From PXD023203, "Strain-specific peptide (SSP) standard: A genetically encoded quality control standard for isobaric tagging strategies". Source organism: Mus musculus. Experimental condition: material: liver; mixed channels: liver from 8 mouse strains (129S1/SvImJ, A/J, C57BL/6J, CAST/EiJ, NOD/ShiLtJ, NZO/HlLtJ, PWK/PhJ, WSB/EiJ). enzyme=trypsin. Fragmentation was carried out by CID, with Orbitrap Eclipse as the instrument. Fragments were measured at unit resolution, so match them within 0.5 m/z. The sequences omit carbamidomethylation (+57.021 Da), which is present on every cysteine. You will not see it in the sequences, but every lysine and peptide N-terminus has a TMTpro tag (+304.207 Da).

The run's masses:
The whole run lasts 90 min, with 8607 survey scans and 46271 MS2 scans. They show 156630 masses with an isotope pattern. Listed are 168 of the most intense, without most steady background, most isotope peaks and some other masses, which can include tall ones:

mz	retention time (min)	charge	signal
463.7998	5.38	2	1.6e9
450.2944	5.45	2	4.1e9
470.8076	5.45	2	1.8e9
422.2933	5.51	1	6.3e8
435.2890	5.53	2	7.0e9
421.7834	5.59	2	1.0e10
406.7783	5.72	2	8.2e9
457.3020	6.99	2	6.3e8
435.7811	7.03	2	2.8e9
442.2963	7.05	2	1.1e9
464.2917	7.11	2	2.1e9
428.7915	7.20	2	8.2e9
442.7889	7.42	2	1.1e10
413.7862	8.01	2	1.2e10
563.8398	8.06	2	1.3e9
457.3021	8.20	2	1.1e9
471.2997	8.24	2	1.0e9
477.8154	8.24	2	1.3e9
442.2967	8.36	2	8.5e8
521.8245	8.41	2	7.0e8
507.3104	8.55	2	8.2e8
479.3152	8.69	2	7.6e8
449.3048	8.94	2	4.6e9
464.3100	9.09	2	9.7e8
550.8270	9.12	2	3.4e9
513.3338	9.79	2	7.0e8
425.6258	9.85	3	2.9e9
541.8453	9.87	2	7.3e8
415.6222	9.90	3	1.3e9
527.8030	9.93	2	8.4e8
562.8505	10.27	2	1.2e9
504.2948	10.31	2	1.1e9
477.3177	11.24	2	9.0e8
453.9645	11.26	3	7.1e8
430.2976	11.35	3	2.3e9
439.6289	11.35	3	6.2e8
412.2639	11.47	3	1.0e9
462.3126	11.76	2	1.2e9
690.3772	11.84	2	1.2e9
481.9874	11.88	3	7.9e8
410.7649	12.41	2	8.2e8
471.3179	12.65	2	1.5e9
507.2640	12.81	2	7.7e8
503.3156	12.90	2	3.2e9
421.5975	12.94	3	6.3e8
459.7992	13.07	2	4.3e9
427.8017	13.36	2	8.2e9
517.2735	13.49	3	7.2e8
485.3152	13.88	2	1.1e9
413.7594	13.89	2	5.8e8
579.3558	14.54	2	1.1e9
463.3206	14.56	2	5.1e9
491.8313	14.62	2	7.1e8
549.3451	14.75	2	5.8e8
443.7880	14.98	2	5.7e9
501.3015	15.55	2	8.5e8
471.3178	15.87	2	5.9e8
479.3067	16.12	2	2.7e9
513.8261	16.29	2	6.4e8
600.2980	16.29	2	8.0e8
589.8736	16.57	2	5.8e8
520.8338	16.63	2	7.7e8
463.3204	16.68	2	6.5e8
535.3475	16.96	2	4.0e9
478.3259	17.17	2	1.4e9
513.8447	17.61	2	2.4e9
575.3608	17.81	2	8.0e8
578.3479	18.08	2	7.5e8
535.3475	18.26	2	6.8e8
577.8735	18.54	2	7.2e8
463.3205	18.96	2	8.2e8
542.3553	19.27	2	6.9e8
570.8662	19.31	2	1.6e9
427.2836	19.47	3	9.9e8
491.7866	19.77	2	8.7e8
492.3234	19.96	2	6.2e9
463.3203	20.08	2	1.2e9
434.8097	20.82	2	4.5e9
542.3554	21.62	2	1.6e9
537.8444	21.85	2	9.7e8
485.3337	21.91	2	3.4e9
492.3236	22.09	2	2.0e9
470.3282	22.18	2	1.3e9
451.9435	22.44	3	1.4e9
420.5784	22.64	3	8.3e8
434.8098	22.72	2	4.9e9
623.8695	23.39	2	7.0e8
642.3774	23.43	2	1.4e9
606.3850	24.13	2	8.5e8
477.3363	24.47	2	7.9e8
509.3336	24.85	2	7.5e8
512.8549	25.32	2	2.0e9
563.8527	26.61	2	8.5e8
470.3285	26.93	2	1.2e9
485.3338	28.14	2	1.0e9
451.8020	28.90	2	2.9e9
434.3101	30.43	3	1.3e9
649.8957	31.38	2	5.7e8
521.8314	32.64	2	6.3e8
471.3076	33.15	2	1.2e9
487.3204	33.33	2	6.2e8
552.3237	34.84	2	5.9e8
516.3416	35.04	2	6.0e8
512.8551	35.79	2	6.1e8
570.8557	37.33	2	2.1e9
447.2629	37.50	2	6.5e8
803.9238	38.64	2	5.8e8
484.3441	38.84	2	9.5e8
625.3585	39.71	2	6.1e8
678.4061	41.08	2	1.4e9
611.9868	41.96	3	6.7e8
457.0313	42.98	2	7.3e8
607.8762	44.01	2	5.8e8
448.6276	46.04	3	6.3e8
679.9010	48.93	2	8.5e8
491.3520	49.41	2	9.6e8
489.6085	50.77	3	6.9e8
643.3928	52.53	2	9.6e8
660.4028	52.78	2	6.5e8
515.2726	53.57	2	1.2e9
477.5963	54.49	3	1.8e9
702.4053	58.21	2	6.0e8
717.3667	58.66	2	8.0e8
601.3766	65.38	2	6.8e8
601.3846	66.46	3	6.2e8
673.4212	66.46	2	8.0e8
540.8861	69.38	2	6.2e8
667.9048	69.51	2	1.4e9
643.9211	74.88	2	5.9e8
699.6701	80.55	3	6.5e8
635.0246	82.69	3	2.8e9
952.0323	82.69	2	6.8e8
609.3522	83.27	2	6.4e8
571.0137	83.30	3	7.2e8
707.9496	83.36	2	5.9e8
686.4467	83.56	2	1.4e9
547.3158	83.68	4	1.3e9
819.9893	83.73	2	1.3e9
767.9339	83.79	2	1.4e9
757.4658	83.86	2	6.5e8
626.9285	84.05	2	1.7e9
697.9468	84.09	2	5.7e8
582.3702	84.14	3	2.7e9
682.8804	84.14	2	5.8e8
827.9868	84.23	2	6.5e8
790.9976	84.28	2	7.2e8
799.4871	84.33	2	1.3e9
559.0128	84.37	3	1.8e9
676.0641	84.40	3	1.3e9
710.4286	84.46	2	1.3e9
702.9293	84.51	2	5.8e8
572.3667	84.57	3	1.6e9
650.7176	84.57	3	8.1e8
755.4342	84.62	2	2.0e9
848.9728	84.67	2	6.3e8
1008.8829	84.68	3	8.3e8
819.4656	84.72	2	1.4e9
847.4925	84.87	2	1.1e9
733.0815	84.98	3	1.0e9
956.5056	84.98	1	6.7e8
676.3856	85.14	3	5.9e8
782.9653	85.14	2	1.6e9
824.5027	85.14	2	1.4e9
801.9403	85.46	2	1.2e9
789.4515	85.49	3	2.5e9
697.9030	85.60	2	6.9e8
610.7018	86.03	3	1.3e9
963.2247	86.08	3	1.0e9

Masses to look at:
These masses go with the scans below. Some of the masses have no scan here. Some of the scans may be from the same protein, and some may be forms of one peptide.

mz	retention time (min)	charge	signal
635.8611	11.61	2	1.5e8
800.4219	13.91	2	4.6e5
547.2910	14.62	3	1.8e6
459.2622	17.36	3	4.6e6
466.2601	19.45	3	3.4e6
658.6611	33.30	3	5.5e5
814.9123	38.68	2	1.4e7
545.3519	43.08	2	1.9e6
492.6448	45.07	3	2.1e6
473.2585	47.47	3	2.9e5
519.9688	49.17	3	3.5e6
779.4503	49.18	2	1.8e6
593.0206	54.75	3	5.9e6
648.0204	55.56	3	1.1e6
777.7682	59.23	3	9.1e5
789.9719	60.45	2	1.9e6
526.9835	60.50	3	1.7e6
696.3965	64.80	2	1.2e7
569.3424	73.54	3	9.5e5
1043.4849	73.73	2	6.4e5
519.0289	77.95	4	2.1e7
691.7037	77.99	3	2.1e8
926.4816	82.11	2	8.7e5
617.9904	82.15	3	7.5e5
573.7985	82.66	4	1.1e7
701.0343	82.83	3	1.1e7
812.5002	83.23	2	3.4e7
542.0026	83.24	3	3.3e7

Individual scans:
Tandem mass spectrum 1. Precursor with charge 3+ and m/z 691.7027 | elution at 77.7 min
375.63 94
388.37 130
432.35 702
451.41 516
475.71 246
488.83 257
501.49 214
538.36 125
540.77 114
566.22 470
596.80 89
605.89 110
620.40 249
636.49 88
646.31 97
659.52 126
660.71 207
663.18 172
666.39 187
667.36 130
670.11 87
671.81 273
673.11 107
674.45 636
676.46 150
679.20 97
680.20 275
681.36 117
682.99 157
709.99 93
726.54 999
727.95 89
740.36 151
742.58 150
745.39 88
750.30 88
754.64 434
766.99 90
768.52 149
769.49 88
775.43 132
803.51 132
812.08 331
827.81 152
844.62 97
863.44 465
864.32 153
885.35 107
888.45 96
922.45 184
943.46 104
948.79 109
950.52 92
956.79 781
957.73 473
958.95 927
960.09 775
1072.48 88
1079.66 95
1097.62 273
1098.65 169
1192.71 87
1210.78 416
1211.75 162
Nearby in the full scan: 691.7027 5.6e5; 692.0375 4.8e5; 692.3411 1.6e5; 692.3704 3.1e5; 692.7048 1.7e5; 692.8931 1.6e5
Explained peaks: 451.41 -> y1 +K, 566.22 -> y2 +D, 726.54 -> y3 +C, 863.44 -> y4 +H, 1192.71 -> y7 +SEL, 768.52 -> b5, 1097.62 -> b8 +LSE, 1210.78 -> b9 +L, 605.89 -> b9++, 674.45 -> b10++ +H, 754.64 -> b11++ +C, 812.08 -> b12++ +D, 432.35 -> b6-H2O++ or y4++, 488.83 -> y5++ or y10+++, 596.80 -> y7++ or b9-H2O++, 769.49 -> b5 13C, 864.32 -> y4 13C, 1098.65 -> b8 13C, 1211.75 -> b9 13C
Interpretation: GTFASLSELHCDK, very strong, 99%
From: Hemoglobin subunit beta-1 (Hbb-b1, P02088) (or a close relative)

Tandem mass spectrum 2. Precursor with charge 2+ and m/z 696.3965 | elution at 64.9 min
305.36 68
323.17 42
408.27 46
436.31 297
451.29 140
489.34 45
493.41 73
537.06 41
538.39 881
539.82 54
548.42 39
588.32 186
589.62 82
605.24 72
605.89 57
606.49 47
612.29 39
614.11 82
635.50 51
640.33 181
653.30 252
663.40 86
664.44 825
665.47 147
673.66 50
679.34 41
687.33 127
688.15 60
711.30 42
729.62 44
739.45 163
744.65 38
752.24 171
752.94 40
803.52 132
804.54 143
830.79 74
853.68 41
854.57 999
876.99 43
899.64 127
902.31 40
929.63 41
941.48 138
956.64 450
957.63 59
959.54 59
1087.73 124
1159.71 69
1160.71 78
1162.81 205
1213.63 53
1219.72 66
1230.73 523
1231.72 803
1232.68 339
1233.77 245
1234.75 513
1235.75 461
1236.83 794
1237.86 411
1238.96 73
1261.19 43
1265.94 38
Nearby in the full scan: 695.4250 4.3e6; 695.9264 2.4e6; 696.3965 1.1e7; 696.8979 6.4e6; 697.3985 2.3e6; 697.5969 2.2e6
Explained peaks: 451.29 -> y1 +K, 538.39 -> y2 +S, 653.30 -> y3 +D, 752.24 -> y4 +V, 899.64 -> y5 +F, 956.64 -> y6 +G, 436.31 -> b1 +M, 493.41 -> b2 +G, 640.33 -> b3 +F, 739.45 -> b4 +V, 854.57 -> b5 +D, 941.48 -> b6 +S, 635.50 -> y3-H2O, 408.27 -> a1, 612.29 -> a3, 687.33 -> parent-H2O++, 957.63 -> y6 13C
Interpretation: MGFVDSK, very strong, 99%
From: Dipeptidyl peptidase 4 (Dpp4, P28843)

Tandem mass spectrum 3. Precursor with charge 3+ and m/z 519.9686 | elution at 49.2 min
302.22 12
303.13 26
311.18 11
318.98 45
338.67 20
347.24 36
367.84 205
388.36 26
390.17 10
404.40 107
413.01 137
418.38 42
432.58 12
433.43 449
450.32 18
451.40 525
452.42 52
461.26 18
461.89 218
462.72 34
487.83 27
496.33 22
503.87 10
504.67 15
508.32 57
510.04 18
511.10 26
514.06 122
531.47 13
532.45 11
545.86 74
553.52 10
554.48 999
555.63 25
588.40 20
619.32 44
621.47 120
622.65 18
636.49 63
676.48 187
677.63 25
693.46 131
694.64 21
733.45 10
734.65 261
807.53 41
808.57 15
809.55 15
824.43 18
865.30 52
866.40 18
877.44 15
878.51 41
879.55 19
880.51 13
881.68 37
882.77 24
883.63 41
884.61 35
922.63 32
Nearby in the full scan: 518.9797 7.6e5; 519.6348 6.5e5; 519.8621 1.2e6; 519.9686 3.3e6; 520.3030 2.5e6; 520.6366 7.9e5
Explained peaks: 451.40 -> y1 +K, 636.49 -> y3 +NA, 693.46 -> y4 +G, 347.24 -> y4++, 413.01 -> y5++ +M, 621.47 -> b4, 734.65 -> b5 +I, 367.84 -> b5++, 922.63 -> b7 +MG, 461.89 -> b7++, 554.48 -> b9++ +NA, 676.48 -> y4-NH3, 807.53 -> y5-NH3, 433.43 -> b6++ or y1-H2O, 514.06 -> parent-H2O+++, 452.42 -> y1 13C, 622.65 -> b4 13C, 677.63 -> y4-NH3 13C, 694.64 -> y4 13C, 808.57 -> y5-NH3 13C
Interpretation: SASAIMGNAK, very strong, 99%
From: Hemoglobin subunit beta-1 (Hbb-b1, P02088) (or a close relative)

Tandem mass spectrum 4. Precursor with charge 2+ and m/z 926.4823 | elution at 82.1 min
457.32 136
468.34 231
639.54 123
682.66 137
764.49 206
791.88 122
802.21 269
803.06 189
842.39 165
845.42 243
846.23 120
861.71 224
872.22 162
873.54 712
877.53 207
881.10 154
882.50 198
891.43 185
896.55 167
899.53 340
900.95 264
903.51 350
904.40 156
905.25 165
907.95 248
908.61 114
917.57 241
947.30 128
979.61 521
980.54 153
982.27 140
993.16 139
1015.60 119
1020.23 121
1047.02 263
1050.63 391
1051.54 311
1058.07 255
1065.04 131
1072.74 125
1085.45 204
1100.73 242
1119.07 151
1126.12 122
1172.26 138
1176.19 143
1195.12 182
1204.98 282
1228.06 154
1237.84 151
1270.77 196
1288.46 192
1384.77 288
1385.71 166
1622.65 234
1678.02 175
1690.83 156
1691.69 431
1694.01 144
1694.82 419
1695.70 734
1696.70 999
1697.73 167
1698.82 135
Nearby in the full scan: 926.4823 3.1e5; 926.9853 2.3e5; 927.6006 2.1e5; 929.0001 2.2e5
Explained peaks: 882.50 -> y8, 979.61 -> y9 +P, 1050.63 -> y10 +A, 1270.77 -> y12 +GY, 1384.77 -> y13 +N, 468.34 -> b1 +Y, 639.54 -> b3 +NG, 873.54 -> b5 +YA, 1678.02 -> b13, 845.42 -> a5, 917.57 -> parent-H2O++, 980.54 -> y9 13C, 1051.54 -> y10 13C, 1385.71 -> y13 13C
Interpretation: YNGYAPSIGYLSSR, very strong, 99%
From: Tyrosine aminotransferase (Tat, Q8QZR1)

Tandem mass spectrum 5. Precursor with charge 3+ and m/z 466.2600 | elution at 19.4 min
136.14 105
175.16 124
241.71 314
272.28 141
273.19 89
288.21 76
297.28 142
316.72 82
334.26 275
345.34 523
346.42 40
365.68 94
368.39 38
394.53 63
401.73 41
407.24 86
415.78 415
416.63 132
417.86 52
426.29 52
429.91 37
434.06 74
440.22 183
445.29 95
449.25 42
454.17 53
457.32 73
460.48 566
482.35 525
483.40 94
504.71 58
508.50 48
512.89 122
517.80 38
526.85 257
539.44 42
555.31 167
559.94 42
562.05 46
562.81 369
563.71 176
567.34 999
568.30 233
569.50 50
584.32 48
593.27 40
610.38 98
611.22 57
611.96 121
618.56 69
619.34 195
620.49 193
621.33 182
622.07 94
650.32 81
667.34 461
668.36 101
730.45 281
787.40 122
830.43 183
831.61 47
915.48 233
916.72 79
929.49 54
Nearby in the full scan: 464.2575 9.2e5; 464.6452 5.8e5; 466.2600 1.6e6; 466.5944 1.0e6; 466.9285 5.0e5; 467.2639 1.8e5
Explained peaks: 175.16 -> y1 +R, 288.21 -> y2 +I, 345.34 -> y3 +G, 482.35 -> y4 +H, 241.71 -> y4++, 610.38 -> y5 +Q, 667.34 -> y6 +G, 334.26 -> y6++, 830.43 -> y7 +Y, 415.78 -> y7++, 929.49 -> y8 +V, 567.34 -> b2 +YV, 730.45 -> b3 +Y, 787.40 -> b4 +G, 915.48 -> b5 +Q, 526.85 -> b6++ +H, 555.31 -> b7++ +G, 611.96 -> b8++ +I, 650.32 -> y6-NH3, 449.25 -> b5-H2O++, 517.80 -> b6-H2O++, 440.22 -> a1, 539.44 -> a2, 460.48 -> parent-H2O+++, 136.14 -> imm(Y), 483.40 -> y4 13C, 568.30 -> b2 13C, 668.36 -> y6 13C, 831.61 -> y7 13C
Interpretation: YVYGQHGIR, very strong, 99%
From: Solute carrier family 25 member 16 (Slc25a16, Q8C0K5)

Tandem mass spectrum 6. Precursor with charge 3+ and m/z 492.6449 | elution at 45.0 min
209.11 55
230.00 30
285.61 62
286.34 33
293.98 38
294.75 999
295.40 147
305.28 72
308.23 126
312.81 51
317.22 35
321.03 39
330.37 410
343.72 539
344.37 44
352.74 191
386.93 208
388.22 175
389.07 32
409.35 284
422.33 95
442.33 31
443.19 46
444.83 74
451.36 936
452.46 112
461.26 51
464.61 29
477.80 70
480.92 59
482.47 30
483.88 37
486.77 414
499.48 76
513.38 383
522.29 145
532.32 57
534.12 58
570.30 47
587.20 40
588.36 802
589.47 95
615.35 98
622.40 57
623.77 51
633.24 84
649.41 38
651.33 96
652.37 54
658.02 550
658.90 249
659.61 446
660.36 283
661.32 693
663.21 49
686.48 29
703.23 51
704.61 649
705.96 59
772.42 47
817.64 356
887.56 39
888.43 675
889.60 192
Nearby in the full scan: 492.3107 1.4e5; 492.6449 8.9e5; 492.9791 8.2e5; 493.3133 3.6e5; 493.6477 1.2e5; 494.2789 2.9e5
Explained peaks: 451.36 -> y1 +K, 588.36 -> y2 +H, 294.75 -> y2++, 659.61 -> y3 +A, 330.37 -> y3++, 386.93 -> y4++ +L, 422.33 -> y5++ +A, 461.26 -> b2 +GV, 532.32 -> b3 +A, 633.24 -> b4 +T, 704.61 -> b5 +A, 352.74 -> b5++, 817.64 -> b6 +L, 409.35 -> b6++, 888.43 -> b7 +A, 513.38 -> b8++ +H, 615.35 -> b4-H2O, 308.23 -> b4-H2O++, 343.72 -> b5-H2O++, 486.77 -> parent-H2O+++, 452.46 -> y1 13C, 589.47 -> y2 13C, 889.60 -> b7 13C
Interpretation: GVATALAHK, very strong, 99%
From: Hemoglobin subunit beta-1 (Hbb-b1, P02088) (or a close relative)

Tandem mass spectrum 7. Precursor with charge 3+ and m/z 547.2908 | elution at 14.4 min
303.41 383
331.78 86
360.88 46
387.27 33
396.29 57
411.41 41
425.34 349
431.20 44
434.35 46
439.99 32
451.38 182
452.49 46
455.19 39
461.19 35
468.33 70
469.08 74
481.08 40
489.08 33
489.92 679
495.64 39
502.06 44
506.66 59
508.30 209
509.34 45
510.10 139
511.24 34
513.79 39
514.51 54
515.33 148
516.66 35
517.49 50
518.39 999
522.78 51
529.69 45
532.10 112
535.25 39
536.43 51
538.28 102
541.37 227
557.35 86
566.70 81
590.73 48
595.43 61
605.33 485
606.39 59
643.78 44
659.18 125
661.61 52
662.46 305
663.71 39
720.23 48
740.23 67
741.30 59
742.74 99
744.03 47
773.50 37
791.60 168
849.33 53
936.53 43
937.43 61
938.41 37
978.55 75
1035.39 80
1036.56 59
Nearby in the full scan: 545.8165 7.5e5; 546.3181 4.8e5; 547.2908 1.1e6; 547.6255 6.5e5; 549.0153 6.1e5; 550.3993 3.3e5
Explained peaks: 451.38 -> y1 +K, 508.30 -> y2 +G, 605.33 -> y3 +P, 303.41 -> y3++, 662.46 -> y4 +G, 331.78 -> y4++, 791.60 -> y5 +E, 396.29 -> y5++, 557.35 -> b2 +S[+27.9949]H, 849.33 -> b4 +YE, 425.34 -> b4++, 978.55 -> b5 +E, 489.92 -> b5++, 1035.39 -> b6 +G, 518.39 -> b6++, 566.70 -> b7++ +P, 595.43 -> b8++ +G, 541.37 -> parent-H2O+++, 452.49 -> y1 13C, 509.34 -> y2 13C, 606.39 -> y3 13C, 1036.56 -> b6 13C
Interpretation: S[+27.9949]HYEEGPGK, strong, 85%
From: Cytochrome c oxidase subunit 7C, mitochondrial (Cox7c, P17665)

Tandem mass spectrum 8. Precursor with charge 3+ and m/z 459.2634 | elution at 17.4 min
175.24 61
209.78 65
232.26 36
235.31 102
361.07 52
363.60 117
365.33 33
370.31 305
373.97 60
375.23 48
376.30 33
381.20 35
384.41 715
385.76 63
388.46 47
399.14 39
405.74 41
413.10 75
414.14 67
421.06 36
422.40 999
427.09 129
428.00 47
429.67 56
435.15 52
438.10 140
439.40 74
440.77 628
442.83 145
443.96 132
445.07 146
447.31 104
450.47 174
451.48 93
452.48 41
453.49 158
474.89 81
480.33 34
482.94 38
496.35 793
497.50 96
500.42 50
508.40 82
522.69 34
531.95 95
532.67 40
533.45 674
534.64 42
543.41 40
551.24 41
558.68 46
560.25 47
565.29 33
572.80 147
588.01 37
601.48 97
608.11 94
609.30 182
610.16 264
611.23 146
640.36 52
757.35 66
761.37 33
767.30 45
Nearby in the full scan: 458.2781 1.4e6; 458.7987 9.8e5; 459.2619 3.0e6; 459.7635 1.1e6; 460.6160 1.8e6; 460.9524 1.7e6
Explained peaks: 175.24 -> y1 +R, 399.14 -> y3 +SH, 496.35 -> y4 +P, 609.30 -> y5 +L, 373.97 -> y6++ +H, 422.40 -> y7++ +P, 533.45 -> b2 +VE, 384.41 -> b4++ +PH, 440.77 -> b5++ +L, 601.48 -> b8++ +PSH, 453.49 -> parent-H2O+++, 497.50 -> y4 13C, 534.64 -> b2 13C
Interpretation: VEPHLPSHR, very strong, 99%
From: Dipeptidyl peptidase 4 (Dpp4, P28843)

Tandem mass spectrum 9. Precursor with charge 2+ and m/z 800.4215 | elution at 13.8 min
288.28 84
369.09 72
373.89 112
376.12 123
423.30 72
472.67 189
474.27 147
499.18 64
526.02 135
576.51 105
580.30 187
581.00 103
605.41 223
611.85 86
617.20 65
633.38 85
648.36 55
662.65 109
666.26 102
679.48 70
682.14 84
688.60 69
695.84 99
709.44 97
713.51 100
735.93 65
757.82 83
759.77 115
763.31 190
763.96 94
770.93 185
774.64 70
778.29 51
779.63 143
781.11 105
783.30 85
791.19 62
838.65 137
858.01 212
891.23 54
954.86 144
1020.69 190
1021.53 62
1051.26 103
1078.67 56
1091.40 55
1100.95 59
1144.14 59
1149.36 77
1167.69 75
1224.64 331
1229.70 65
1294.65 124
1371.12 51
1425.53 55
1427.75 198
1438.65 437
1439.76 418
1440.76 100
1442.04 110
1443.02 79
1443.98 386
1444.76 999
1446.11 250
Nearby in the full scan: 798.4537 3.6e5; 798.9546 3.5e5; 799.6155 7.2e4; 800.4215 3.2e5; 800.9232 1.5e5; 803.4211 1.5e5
Explained peaks: 580.30 -> y2 +EK, 709.44 -> y3 +E, 838.65 -> y4 +E, 1167.69 -> y7 +AEE, 1224.64 -> y8 +G, 376.12 -> b1 +A, 633.38 -> b4 +GAE, 891.23 -> b6 +EE, 1020.69 -> b7 +E, 1078.67 -> y6-H2O, 605.41 -> a4, 1021.53 -> b7 13C
Interpretation: AGAEEEEEK, strong, 90%
From: Zinc finger CCCH domain-containing protein 18 (Zc3h18, Q0P678)

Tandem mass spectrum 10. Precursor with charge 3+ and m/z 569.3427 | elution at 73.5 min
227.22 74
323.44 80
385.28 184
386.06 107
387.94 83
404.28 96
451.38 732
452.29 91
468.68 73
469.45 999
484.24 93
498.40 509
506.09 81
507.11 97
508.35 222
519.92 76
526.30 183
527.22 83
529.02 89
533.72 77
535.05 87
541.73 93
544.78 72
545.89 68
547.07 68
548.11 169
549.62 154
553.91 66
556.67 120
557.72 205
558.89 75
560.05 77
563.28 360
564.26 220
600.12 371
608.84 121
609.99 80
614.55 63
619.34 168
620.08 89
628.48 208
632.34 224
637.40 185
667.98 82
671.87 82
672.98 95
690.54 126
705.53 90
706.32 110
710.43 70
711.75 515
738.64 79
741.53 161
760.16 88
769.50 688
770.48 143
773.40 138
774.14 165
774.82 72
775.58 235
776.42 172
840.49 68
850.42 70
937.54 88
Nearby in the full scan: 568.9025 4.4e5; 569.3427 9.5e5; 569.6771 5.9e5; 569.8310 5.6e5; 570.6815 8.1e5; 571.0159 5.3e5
Explained peaks: 451.38 -> y1 +K, 711.75 -> y3 +FL, 840.49 -> y4 +E, 937.54 -> y5 +P, 469.45 -> y5++, 404.28 -> b1 +V, 632.34 -> b3 +VE, 769.50 -> b4 +H, 385.28 -> b4++, 498.40 -> b6++ +PE, 628.48 -> b8++ +FL, 614.55 -> b3-H2O, 452.29 -> y1 13C, 770.48 -> b4 13C
Interpretation: VVEHPEFLK, strong, 90%
From: Gelsolin (Gsn, P13020)

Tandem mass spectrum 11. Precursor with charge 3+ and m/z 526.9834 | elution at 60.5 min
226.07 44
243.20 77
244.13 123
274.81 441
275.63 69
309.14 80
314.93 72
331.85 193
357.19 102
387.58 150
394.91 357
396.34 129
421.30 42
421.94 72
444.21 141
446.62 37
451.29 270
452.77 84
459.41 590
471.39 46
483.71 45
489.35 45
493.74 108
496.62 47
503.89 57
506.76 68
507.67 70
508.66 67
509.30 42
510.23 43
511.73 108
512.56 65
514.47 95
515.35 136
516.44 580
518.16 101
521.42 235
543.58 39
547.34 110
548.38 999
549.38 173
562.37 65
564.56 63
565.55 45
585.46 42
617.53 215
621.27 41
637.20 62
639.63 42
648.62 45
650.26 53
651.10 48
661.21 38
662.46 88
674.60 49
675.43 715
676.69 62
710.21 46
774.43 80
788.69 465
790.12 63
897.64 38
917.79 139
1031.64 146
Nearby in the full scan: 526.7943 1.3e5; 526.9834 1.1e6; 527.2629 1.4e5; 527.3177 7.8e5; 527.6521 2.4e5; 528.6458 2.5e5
Explained peaks: 451.29 -> y1 +K, 548.38 -> y2 +P, 274.81 -> y2++ or b2++, 516.44 -> y7++ or b7++, 1031.64 -> y7 or b7, 549.38 -> y2 13C
Interpretation: NEPSVSIPK, strong, 85%
From: Protein PRRC2C (Prrc2c, Q3TLH4)

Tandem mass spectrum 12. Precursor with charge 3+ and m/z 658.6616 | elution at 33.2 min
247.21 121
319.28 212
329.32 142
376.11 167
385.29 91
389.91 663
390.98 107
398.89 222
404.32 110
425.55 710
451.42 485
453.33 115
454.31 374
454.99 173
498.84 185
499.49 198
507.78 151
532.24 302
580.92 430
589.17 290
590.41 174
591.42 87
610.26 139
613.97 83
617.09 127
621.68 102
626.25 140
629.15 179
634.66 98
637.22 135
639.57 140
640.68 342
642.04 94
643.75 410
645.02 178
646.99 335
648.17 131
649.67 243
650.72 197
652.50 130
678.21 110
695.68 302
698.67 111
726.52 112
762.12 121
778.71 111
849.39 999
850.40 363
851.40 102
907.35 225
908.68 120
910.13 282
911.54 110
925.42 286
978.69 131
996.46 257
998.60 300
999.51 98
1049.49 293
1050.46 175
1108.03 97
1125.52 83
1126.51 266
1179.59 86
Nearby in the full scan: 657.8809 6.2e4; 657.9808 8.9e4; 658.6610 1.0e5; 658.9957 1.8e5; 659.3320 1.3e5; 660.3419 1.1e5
Explained peaks: 589.17 -> y4, 849.39 -> y6 +PY, 425.55 -> y6++, 1049.49 -> y8 +AE, 640.68 -> y10++ +TE, 404.32 -> b1 +V, 532.24 -> b2 +Q, 925.42 -> b5 +YTE, 996.46 -> b6 +A, 498.84 -> b6++, 1125.52 -> b7 +E, 762.12 -> b10++ +PYH, 907.35 -> b5-H2O, 850.40 -> y6 13C, 1050.46 -> y8 13C
Interpretation: VQYTEAEPYHNYR, very strong, 99%
From: Zinc finger CCCH domain-containing protein 18 (Zc3h18, Q0P678)

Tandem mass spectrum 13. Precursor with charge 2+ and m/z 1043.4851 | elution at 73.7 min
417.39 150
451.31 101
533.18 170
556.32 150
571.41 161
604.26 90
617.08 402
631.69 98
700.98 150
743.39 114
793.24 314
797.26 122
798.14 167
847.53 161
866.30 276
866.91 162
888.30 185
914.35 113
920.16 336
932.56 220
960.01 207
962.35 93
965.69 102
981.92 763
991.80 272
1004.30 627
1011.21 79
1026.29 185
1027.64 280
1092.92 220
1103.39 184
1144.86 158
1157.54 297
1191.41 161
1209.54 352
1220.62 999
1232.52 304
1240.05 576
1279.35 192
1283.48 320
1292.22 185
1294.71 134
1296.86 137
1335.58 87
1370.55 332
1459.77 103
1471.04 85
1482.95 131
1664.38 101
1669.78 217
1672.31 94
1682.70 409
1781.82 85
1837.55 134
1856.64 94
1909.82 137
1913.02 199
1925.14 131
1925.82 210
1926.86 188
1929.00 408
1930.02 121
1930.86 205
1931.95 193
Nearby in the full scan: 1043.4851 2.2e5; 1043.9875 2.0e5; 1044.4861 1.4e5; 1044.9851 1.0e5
Explained peaks: 417.39 -> y4, 617.08 -> y6 +AE, 932.56 -> y8 +EW, 1220.62 -> y10 +CQ, 1335.58 -> y11 +D, 1682.70 -> y14 +EAF, 533.18 -> b2 +VE, 604.26 -> b3 +A, 866.30 -> b5 +FD, 1026.29 -> b6 +C, 1283.48 -> b8 +QE, 1669.78 -> b11 +WAE, 914.35 -> y8-H2O
Interpretation: VEAFDCQEWAEGQGR, very strong, 99%
From: Acetyl-coenzyme A thioesterase (Acot12, Q9DBK0)

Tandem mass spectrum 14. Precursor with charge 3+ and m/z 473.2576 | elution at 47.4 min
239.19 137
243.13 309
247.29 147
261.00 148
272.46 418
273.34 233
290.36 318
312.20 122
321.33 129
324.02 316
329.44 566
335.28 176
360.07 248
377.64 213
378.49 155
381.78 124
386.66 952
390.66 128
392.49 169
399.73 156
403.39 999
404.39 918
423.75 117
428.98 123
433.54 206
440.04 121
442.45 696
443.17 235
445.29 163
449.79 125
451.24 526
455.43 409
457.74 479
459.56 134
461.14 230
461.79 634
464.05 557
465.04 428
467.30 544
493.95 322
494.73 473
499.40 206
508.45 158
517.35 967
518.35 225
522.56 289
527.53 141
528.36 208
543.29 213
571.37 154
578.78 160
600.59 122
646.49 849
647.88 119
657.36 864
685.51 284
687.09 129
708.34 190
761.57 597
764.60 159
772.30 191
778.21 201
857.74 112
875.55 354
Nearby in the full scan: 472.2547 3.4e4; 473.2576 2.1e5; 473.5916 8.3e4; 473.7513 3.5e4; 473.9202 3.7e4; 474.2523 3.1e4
Explained peaks: 290.36 -> y2 +DR, 403.39 -> y3 +L, 543.29 -> y5 +S[-18.0106]A, 272.46 -> y5++, 657.36 -> y6 +N, 329.44 -> y6++, 772.30 -> y7 +D, 386.66 -> y7++, 451.24 -> y8++ +E, 517.35 -> b2 +VL, 646.49 -> b3 +E, 761.57 -> b4 +D, 875.55 -> b5 +N, 464.05 -> b6-H2O++, 467.30 -> parent-H2O+++, 518.35 -> b2 13C
Interpretation: VLEDNS[-18.0106]ALDR, moderate, 80% or VLEDNSALD[-18.0106]R, very weak, 5%
The site of the modification is ambiguous.
From: Dipeptidyl peptidase 4 (Dpp4, P28843)

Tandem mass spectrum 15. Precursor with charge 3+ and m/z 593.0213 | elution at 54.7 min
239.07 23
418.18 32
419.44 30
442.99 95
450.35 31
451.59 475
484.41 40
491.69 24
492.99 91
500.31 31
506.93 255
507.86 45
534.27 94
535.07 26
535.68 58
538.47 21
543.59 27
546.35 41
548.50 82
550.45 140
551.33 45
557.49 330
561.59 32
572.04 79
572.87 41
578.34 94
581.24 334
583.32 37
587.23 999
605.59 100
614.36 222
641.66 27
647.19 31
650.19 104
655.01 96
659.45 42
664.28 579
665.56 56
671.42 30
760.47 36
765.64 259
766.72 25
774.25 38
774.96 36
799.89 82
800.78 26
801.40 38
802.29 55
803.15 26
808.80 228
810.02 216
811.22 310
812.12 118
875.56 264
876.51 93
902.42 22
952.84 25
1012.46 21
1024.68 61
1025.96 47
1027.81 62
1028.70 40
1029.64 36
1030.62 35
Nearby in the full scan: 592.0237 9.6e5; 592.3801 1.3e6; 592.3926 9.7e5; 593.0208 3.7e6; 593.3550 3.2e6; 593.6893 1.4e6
Explained peaks: 550.45 -> y2 +VK, 765.64 -> y4 +TN, 546.35 -> b2 +IQ, 659.45 -> b3 +L, 760.47 -> b4 +T, 875.56 -> b5 +D, 506.93 -> b6++ +H, 557.49 -> b7++ +T, 614.36 -> b8++ +N, 442.99 -> y5-H2O++, 548.50 -> b7-H2O++, 605.59 -> b8-H2O++, 655.01 -> b9-H2O++, 451.59 -> y1 or y5++, 664.28 -> b9++ or y3, 587.23 -> parent-H2O+++, 551.33 -> y2 13C, 766.72 -> y4 13C, 876.51 -> b5 13C
Interpretation: IQLTDHTNVK, very strong, 99%
From: Dipeptidyl peptidase 4 (Dpp4, P28843)

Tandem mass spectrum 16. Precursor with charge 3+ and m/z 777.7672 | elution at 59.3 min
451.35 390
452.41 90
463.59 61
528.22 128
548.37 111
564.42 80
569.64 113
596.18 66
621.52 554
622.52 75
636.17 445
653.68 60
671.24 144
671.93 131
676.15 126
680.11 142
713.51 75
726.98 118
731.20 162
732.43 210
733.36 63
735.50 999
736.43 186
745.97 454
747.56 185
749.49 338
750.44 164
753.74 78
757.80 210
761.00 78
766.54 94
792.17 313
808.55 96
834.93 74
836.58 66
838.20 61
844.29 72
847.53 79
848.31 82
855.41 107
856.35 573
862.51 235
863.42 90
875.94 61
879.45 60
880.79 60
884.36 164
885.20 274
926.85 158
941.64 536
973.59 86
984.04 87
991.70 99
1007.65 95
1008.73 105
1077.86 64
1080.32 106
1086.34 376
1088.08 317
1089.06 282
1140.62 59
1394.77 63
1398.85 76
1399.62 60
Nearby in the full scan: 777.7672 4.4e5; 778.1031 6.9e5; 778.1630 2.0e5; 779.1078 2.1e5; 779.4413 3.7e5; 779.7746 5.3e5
Explained peaks: 451.35 -> y1 +K, 564.42 -> y2 +L, 621.52 -> y3 +G, 749.49 -> y4 +Q, 862.51 -> y5 +I, 636.17 -> b9++, 671.24 -> b10++ +A, 735.50 -> b11++ +Q, 792.17 -> b12++ +I, 856.35 -> b13++ +Q, 732.43 -> y4-NH3, 973.59 -> y6-NH3, 884.36 -> b14++ or y13-H2O++, 452.41 -> y1 13C, 622.52 -> y3 13C, 733.36 -> y4-NH3 13C, 750.44 -> y4 13C, 863.42 -> y5 13C
Interpretation: ANGHLEQTDAQIQGLK, very strong, 99%
From: C-type lectin domain family 4 member F (Clec4f, P70194)

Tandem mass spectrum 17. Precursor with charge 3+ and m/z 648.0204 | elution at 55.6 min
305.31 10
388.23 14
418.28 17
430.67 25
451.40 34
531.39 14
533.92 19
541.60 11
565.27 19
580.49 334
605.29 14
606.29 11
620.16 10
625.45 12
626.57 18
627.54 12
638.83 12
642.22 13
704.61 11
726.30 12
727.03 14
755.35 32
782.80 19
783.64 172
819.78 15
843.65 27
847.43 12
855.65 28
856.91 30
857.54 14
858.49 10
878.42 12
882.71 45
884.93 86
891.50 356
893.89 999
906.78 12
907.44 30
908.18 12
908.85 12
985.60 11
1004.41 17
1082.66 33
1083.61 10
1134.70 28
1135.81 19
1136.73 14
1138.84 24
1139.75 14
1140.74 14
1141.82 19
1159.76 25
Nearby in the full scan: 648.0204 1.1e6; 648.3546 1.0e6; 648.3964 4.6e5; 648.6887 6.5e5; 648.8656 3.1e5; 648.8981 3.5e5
Explained peaks: 451.40 -> y1 +K, 783.64 -> y4 +MSN, 1082.66 -> y7 +PSD, 1159.76 -> b7, 580.49 -> b7++, 843.65 -> b4-NH3, 1083.61 -> y7 13C
Interpretation: WNVRPSDMSNK, very strong, 99%
From: Tyrosine aminotransferase (Tat, Q8QZR1)

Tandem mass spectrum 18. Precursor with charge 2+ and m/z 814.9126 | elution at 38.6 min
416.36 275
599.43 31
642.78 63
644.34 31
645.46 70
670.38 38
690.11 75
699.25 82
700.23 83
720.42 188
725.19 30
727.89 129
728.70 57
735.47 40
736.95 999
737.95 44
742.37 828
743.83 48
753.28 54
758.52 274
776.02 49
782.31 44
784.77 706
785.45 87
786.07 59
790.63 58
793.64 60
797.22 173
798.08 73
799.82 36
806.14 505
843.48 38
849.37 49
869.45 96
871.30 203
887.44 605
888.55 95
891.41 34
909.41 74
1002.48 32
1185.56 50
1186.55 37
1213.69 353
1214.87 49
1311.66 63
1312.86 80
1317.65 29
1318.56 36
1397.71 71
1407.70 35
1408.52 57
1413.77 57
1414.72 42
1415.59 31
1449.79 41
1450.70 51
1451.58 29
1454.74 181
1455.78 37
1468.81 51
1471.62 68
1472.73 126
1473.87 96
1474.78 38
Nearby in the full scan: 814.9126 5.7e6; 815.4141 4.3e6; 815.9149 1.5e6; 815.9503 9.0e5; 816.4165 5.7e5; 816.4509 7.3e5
Explained peaks: 416.36 -> y4, 758.52 -> y8, 887.44 -> y9 +E, 742.37 -> b4, 871.30 -> b5 +E, 1213.69 -> b9, 1397.71 -> b11 +AL, 1454.74 -> b12 +G, 869.45 -> y9-H2O, 843.48 -> a5, 1185.56 -> a9, 806.14 -> parent-H2O++, 888.55 -> y9 13C, 1214.87 -> b9 13C, 1455.78 -> b12 13C
Interpretation: VNSDEVGGEALGR plus a sodium ion in place of a proton (+21.982 Da), site not determined, weak, 40%
From: Hemoglobin subunit beta-1 (Hbb-b1, P02088) (or a close relative), if the peptide is right

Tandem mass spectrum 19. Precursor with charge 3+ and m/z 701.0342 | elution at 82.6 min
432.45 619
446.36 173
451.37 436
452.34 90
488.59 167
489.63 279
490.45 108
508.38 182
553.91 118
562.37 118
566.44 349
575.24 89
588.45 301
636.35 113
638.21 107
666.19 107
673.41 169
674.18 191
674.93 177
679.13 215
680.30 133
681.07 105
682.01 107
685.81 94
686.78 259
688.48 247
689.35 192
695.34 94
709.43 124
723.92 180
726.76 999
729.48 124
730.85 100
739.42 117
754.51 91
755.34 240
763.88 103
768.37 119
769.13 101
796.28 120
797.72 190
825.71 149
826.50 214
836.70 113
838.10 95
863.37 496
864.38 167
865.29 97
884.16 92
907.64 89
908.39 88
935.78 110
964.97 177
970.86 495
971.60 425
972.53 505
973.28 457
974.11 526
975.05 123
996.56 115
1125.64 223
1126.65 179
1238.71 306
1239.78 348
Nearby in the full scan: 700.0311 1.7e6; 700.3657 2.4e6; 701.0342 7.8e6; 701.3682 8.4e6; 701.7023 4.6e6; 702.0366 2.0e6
Against scan 1, the neutral mass is about 27.99 Da heavier. Recurring here: that scan's y1, y2 and y4. Moved by the same mass, divided by the ion's charge: scan 1's b8 to 1125.64, b9 to 1238.71, b11++ to 768.37.
Explained peaks: 451.37 -> y1 +K, 566.44 -> y2 +D, 863.37 -> y4 +HC, 432.45 -> y4++, 709.43 -> b4, 996.56 -> b7 +SLS, 1125.64 -> b8 +E, 1238.71 -> b9 +L, 768.37 -> b11++ +HC, 695.34 -> parent-H2O+++, 452.34 -> y1 13C, 864.38 -> y4 13C, 1126.65 -> b8 13C
Interpretation: GT[+27.9949]FASLSELHCDK, moderate, 65% or GTFAS[+27.9949]LSELHCDK, very weak, 15% or GTFASLS[+27.9949]ELHCDK, very weak, 5%
The site of the modification is ambiguous.
From: Hemoglobin subunit beta-1 (Hbb-b1, P02088) (or a close relative)

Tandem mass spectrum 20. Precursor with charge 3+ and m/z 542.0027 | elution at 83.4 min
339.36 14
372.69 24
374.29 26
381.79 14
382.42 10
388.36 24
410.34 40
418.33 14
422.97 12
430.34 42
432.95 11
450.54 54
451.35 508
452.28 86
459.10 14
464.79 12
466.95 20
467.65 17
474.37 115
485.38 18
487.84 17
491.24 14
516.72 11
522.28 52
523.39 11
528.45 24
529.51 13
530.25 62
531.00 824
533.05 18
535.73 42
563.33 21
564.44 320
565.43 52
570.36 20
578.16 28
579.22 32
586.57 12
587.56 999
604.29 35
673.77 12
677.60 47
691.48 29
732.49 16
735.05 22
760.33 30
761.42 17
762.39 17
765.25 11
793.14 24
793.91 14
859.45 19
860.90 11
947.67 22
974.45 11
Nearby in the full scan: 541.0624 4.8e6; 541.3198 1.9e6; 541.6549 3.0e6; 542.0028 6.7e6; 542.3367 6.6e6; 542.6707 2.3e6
Explained peaks: 451.35 -> y1 +K, 564.44 -> y2 +L, 677.60 -> y3 +L, 604.29 -> b3 +GEL, 691.48 -> b4 +S, 410.34 -> b6++ +AG, 947.67 -> b7 +Q, 474.37 -> b7++, 531.00 -> b8++ +L, 587.56 -> b9++ +L, 452.28 -> y1 13C, 565.43 -> y2 13C
Interpretation: GELSAGQLLK, very strong, 99%
From: Acetyl-coenzyme A thioesterase (Acot12, Q9DBK0)

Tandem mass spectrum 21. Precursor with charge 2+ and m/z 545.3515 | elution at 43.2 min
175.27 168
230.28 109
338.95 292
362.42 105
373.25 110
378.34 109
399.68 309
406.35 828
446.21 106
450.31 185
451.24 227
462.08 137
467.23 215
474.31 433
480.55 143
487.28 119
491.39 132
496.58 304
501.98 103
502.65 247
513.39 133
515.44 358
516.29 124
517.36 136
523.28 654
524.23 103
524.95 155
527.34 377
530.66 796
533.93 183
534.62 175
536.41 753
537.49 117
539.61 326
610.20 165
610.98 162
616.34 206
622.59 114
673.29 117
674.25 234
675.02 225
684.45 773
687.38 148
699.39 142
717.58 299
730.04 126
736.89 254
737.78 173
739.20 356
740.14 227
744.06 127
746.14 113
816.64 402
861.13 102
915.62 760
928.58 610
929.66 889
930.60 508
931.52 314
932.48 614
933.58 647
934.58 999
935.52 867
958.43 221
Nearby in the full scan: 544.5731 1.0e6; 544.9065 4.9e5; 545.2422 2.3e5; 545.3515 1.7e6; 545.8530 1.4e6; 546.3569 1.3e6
Explained peaks: 175.27 -> y1 +R, 373.25 -> y3 +VV, 474.31 -> y4 +T, 684.45 -> y6 +PI, 406.35 -> b1 +T, 616.34 -> b3 +PI, 717.58 -> b4 +T, 816.64 -> b5 +V, 915.62 -> b6 +V, 378.34 -> a1, 536.41 -> parent-H2O++
Interpretation: TPITVVR, strong, 95%
From: Gelsolin (Gsn, P13020)

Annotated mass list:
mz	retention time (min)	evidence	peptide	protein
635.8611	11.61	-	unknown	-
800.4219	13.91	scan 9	AGAEEEEEK	Zc3h18
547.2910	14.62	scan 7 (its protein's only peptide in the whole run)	S[+27.9949]HYEEGPGK	Cox7c (rests on one peptide)
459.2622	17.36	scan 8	VEPHLPSHR	Dpp4
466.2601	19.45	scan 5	YVYGQHGIR	Slc25a16
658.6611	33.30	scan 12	VQYTEAEPYHNYR	Zc3h18
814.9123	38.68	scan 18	VNSDEVGGEALGR with a sodium ion in place of a proton (+21.982 Da); the site is not settled (only a guess)	Hbb-b1 (or a close relative), if the peptide is right
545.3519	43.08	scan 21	TPITVVR	Gsn
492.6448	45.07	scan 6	GVATALAHK	Hbb-b1 (or a close relative)
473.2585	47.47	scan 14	VLEDNS[-18.0106]ALDR (site uncertain)	Dpp4
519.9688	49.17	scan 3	SASAIMGNAK	Hbb-b1 (or a close relative)
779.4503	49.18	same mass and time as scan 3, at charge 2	SASAIMGNAK	Hbb-b1 (or a close relative)
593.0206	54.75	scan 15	IQLTDHTNVK	Dpp4
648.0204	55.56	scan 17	WNVRPSDMSNK	Tat
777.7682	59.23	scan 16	ANGHLEQTDAQIQGLK	Clec4f
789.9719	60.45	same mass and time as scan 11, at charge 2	NEPSVSIPK	Prrc2c
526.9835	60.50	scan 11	NEPSVSIPK	Prrc2c
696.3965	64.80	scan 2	MGFVDSK	Dpp4
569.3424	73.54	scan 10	VVEHPEFLK	Gsn
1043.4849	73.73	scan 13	VEAFDCQEWAEGQGR	Acot12
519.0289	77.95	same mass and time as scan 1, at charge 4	GTFASLSELHCDK	Hbb-b1 (or a close relative)
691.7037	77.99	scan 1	GTFASLSELHCDK	Hbb-b1 (or a close relative)
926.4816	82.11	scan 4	YNGYAPSIGYLSSR	Tat
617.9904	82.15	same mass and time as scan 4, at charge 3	YNGYAPSIGYLSSR	Tat
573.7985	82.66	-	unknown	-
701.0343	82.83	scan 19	GT[+27.9949]FASLSELHCDK (site uncertain)	Hbb-b1 (or a close relative)
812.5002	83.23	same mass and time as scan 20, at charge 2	GELSAGQLLK	Acot12
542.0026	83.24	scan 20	GELSAGQLLK	Acot12

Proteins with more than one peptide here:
- Scans 1, 3, 6 and 19: 3 peptides of Hemoglobin subunit beta-1 (Hbb-b1, P02088). These scans cover residues 51-60, 84-96 and 137-145 of its 147 residues. 2 of the peptides could also come from a close relative. Scan 18 may belong here too.
- Scans 2, 8, 14 and 15: 4 peptides of Dipeptidyl peptidase 4 (Dpp4, P28843). These scans cover residues 170-178, 428-437, 487-496 and 610-616 of its 760 residues.
- Scans 4 and 17: 2 peptides of Tyrosine aminotransferase (Tat, Q8QZR1). These scans cover residues 41-51 and 106-119 of its 454 residues.
- Scans 9 and 12: 2 peptides of Zinc finger CCCH domain-containing protein 18 (Zc3h18, Q0P678). These scans cover residues 146-154 and 386-398 of its 948 residues.
- Scans 10 and 21: 2 peptides of Gelsolin (Gsn, P13020). These scans cover residues 51-59 and 740-746 of its 780 residues.
- Scans 13 and 20: 2 peptides of Acetyl-coenzyme A thioesterase (Acot12, Q9DBK0). These scans cover residues 25-34 and 266-280 of its 556 residues.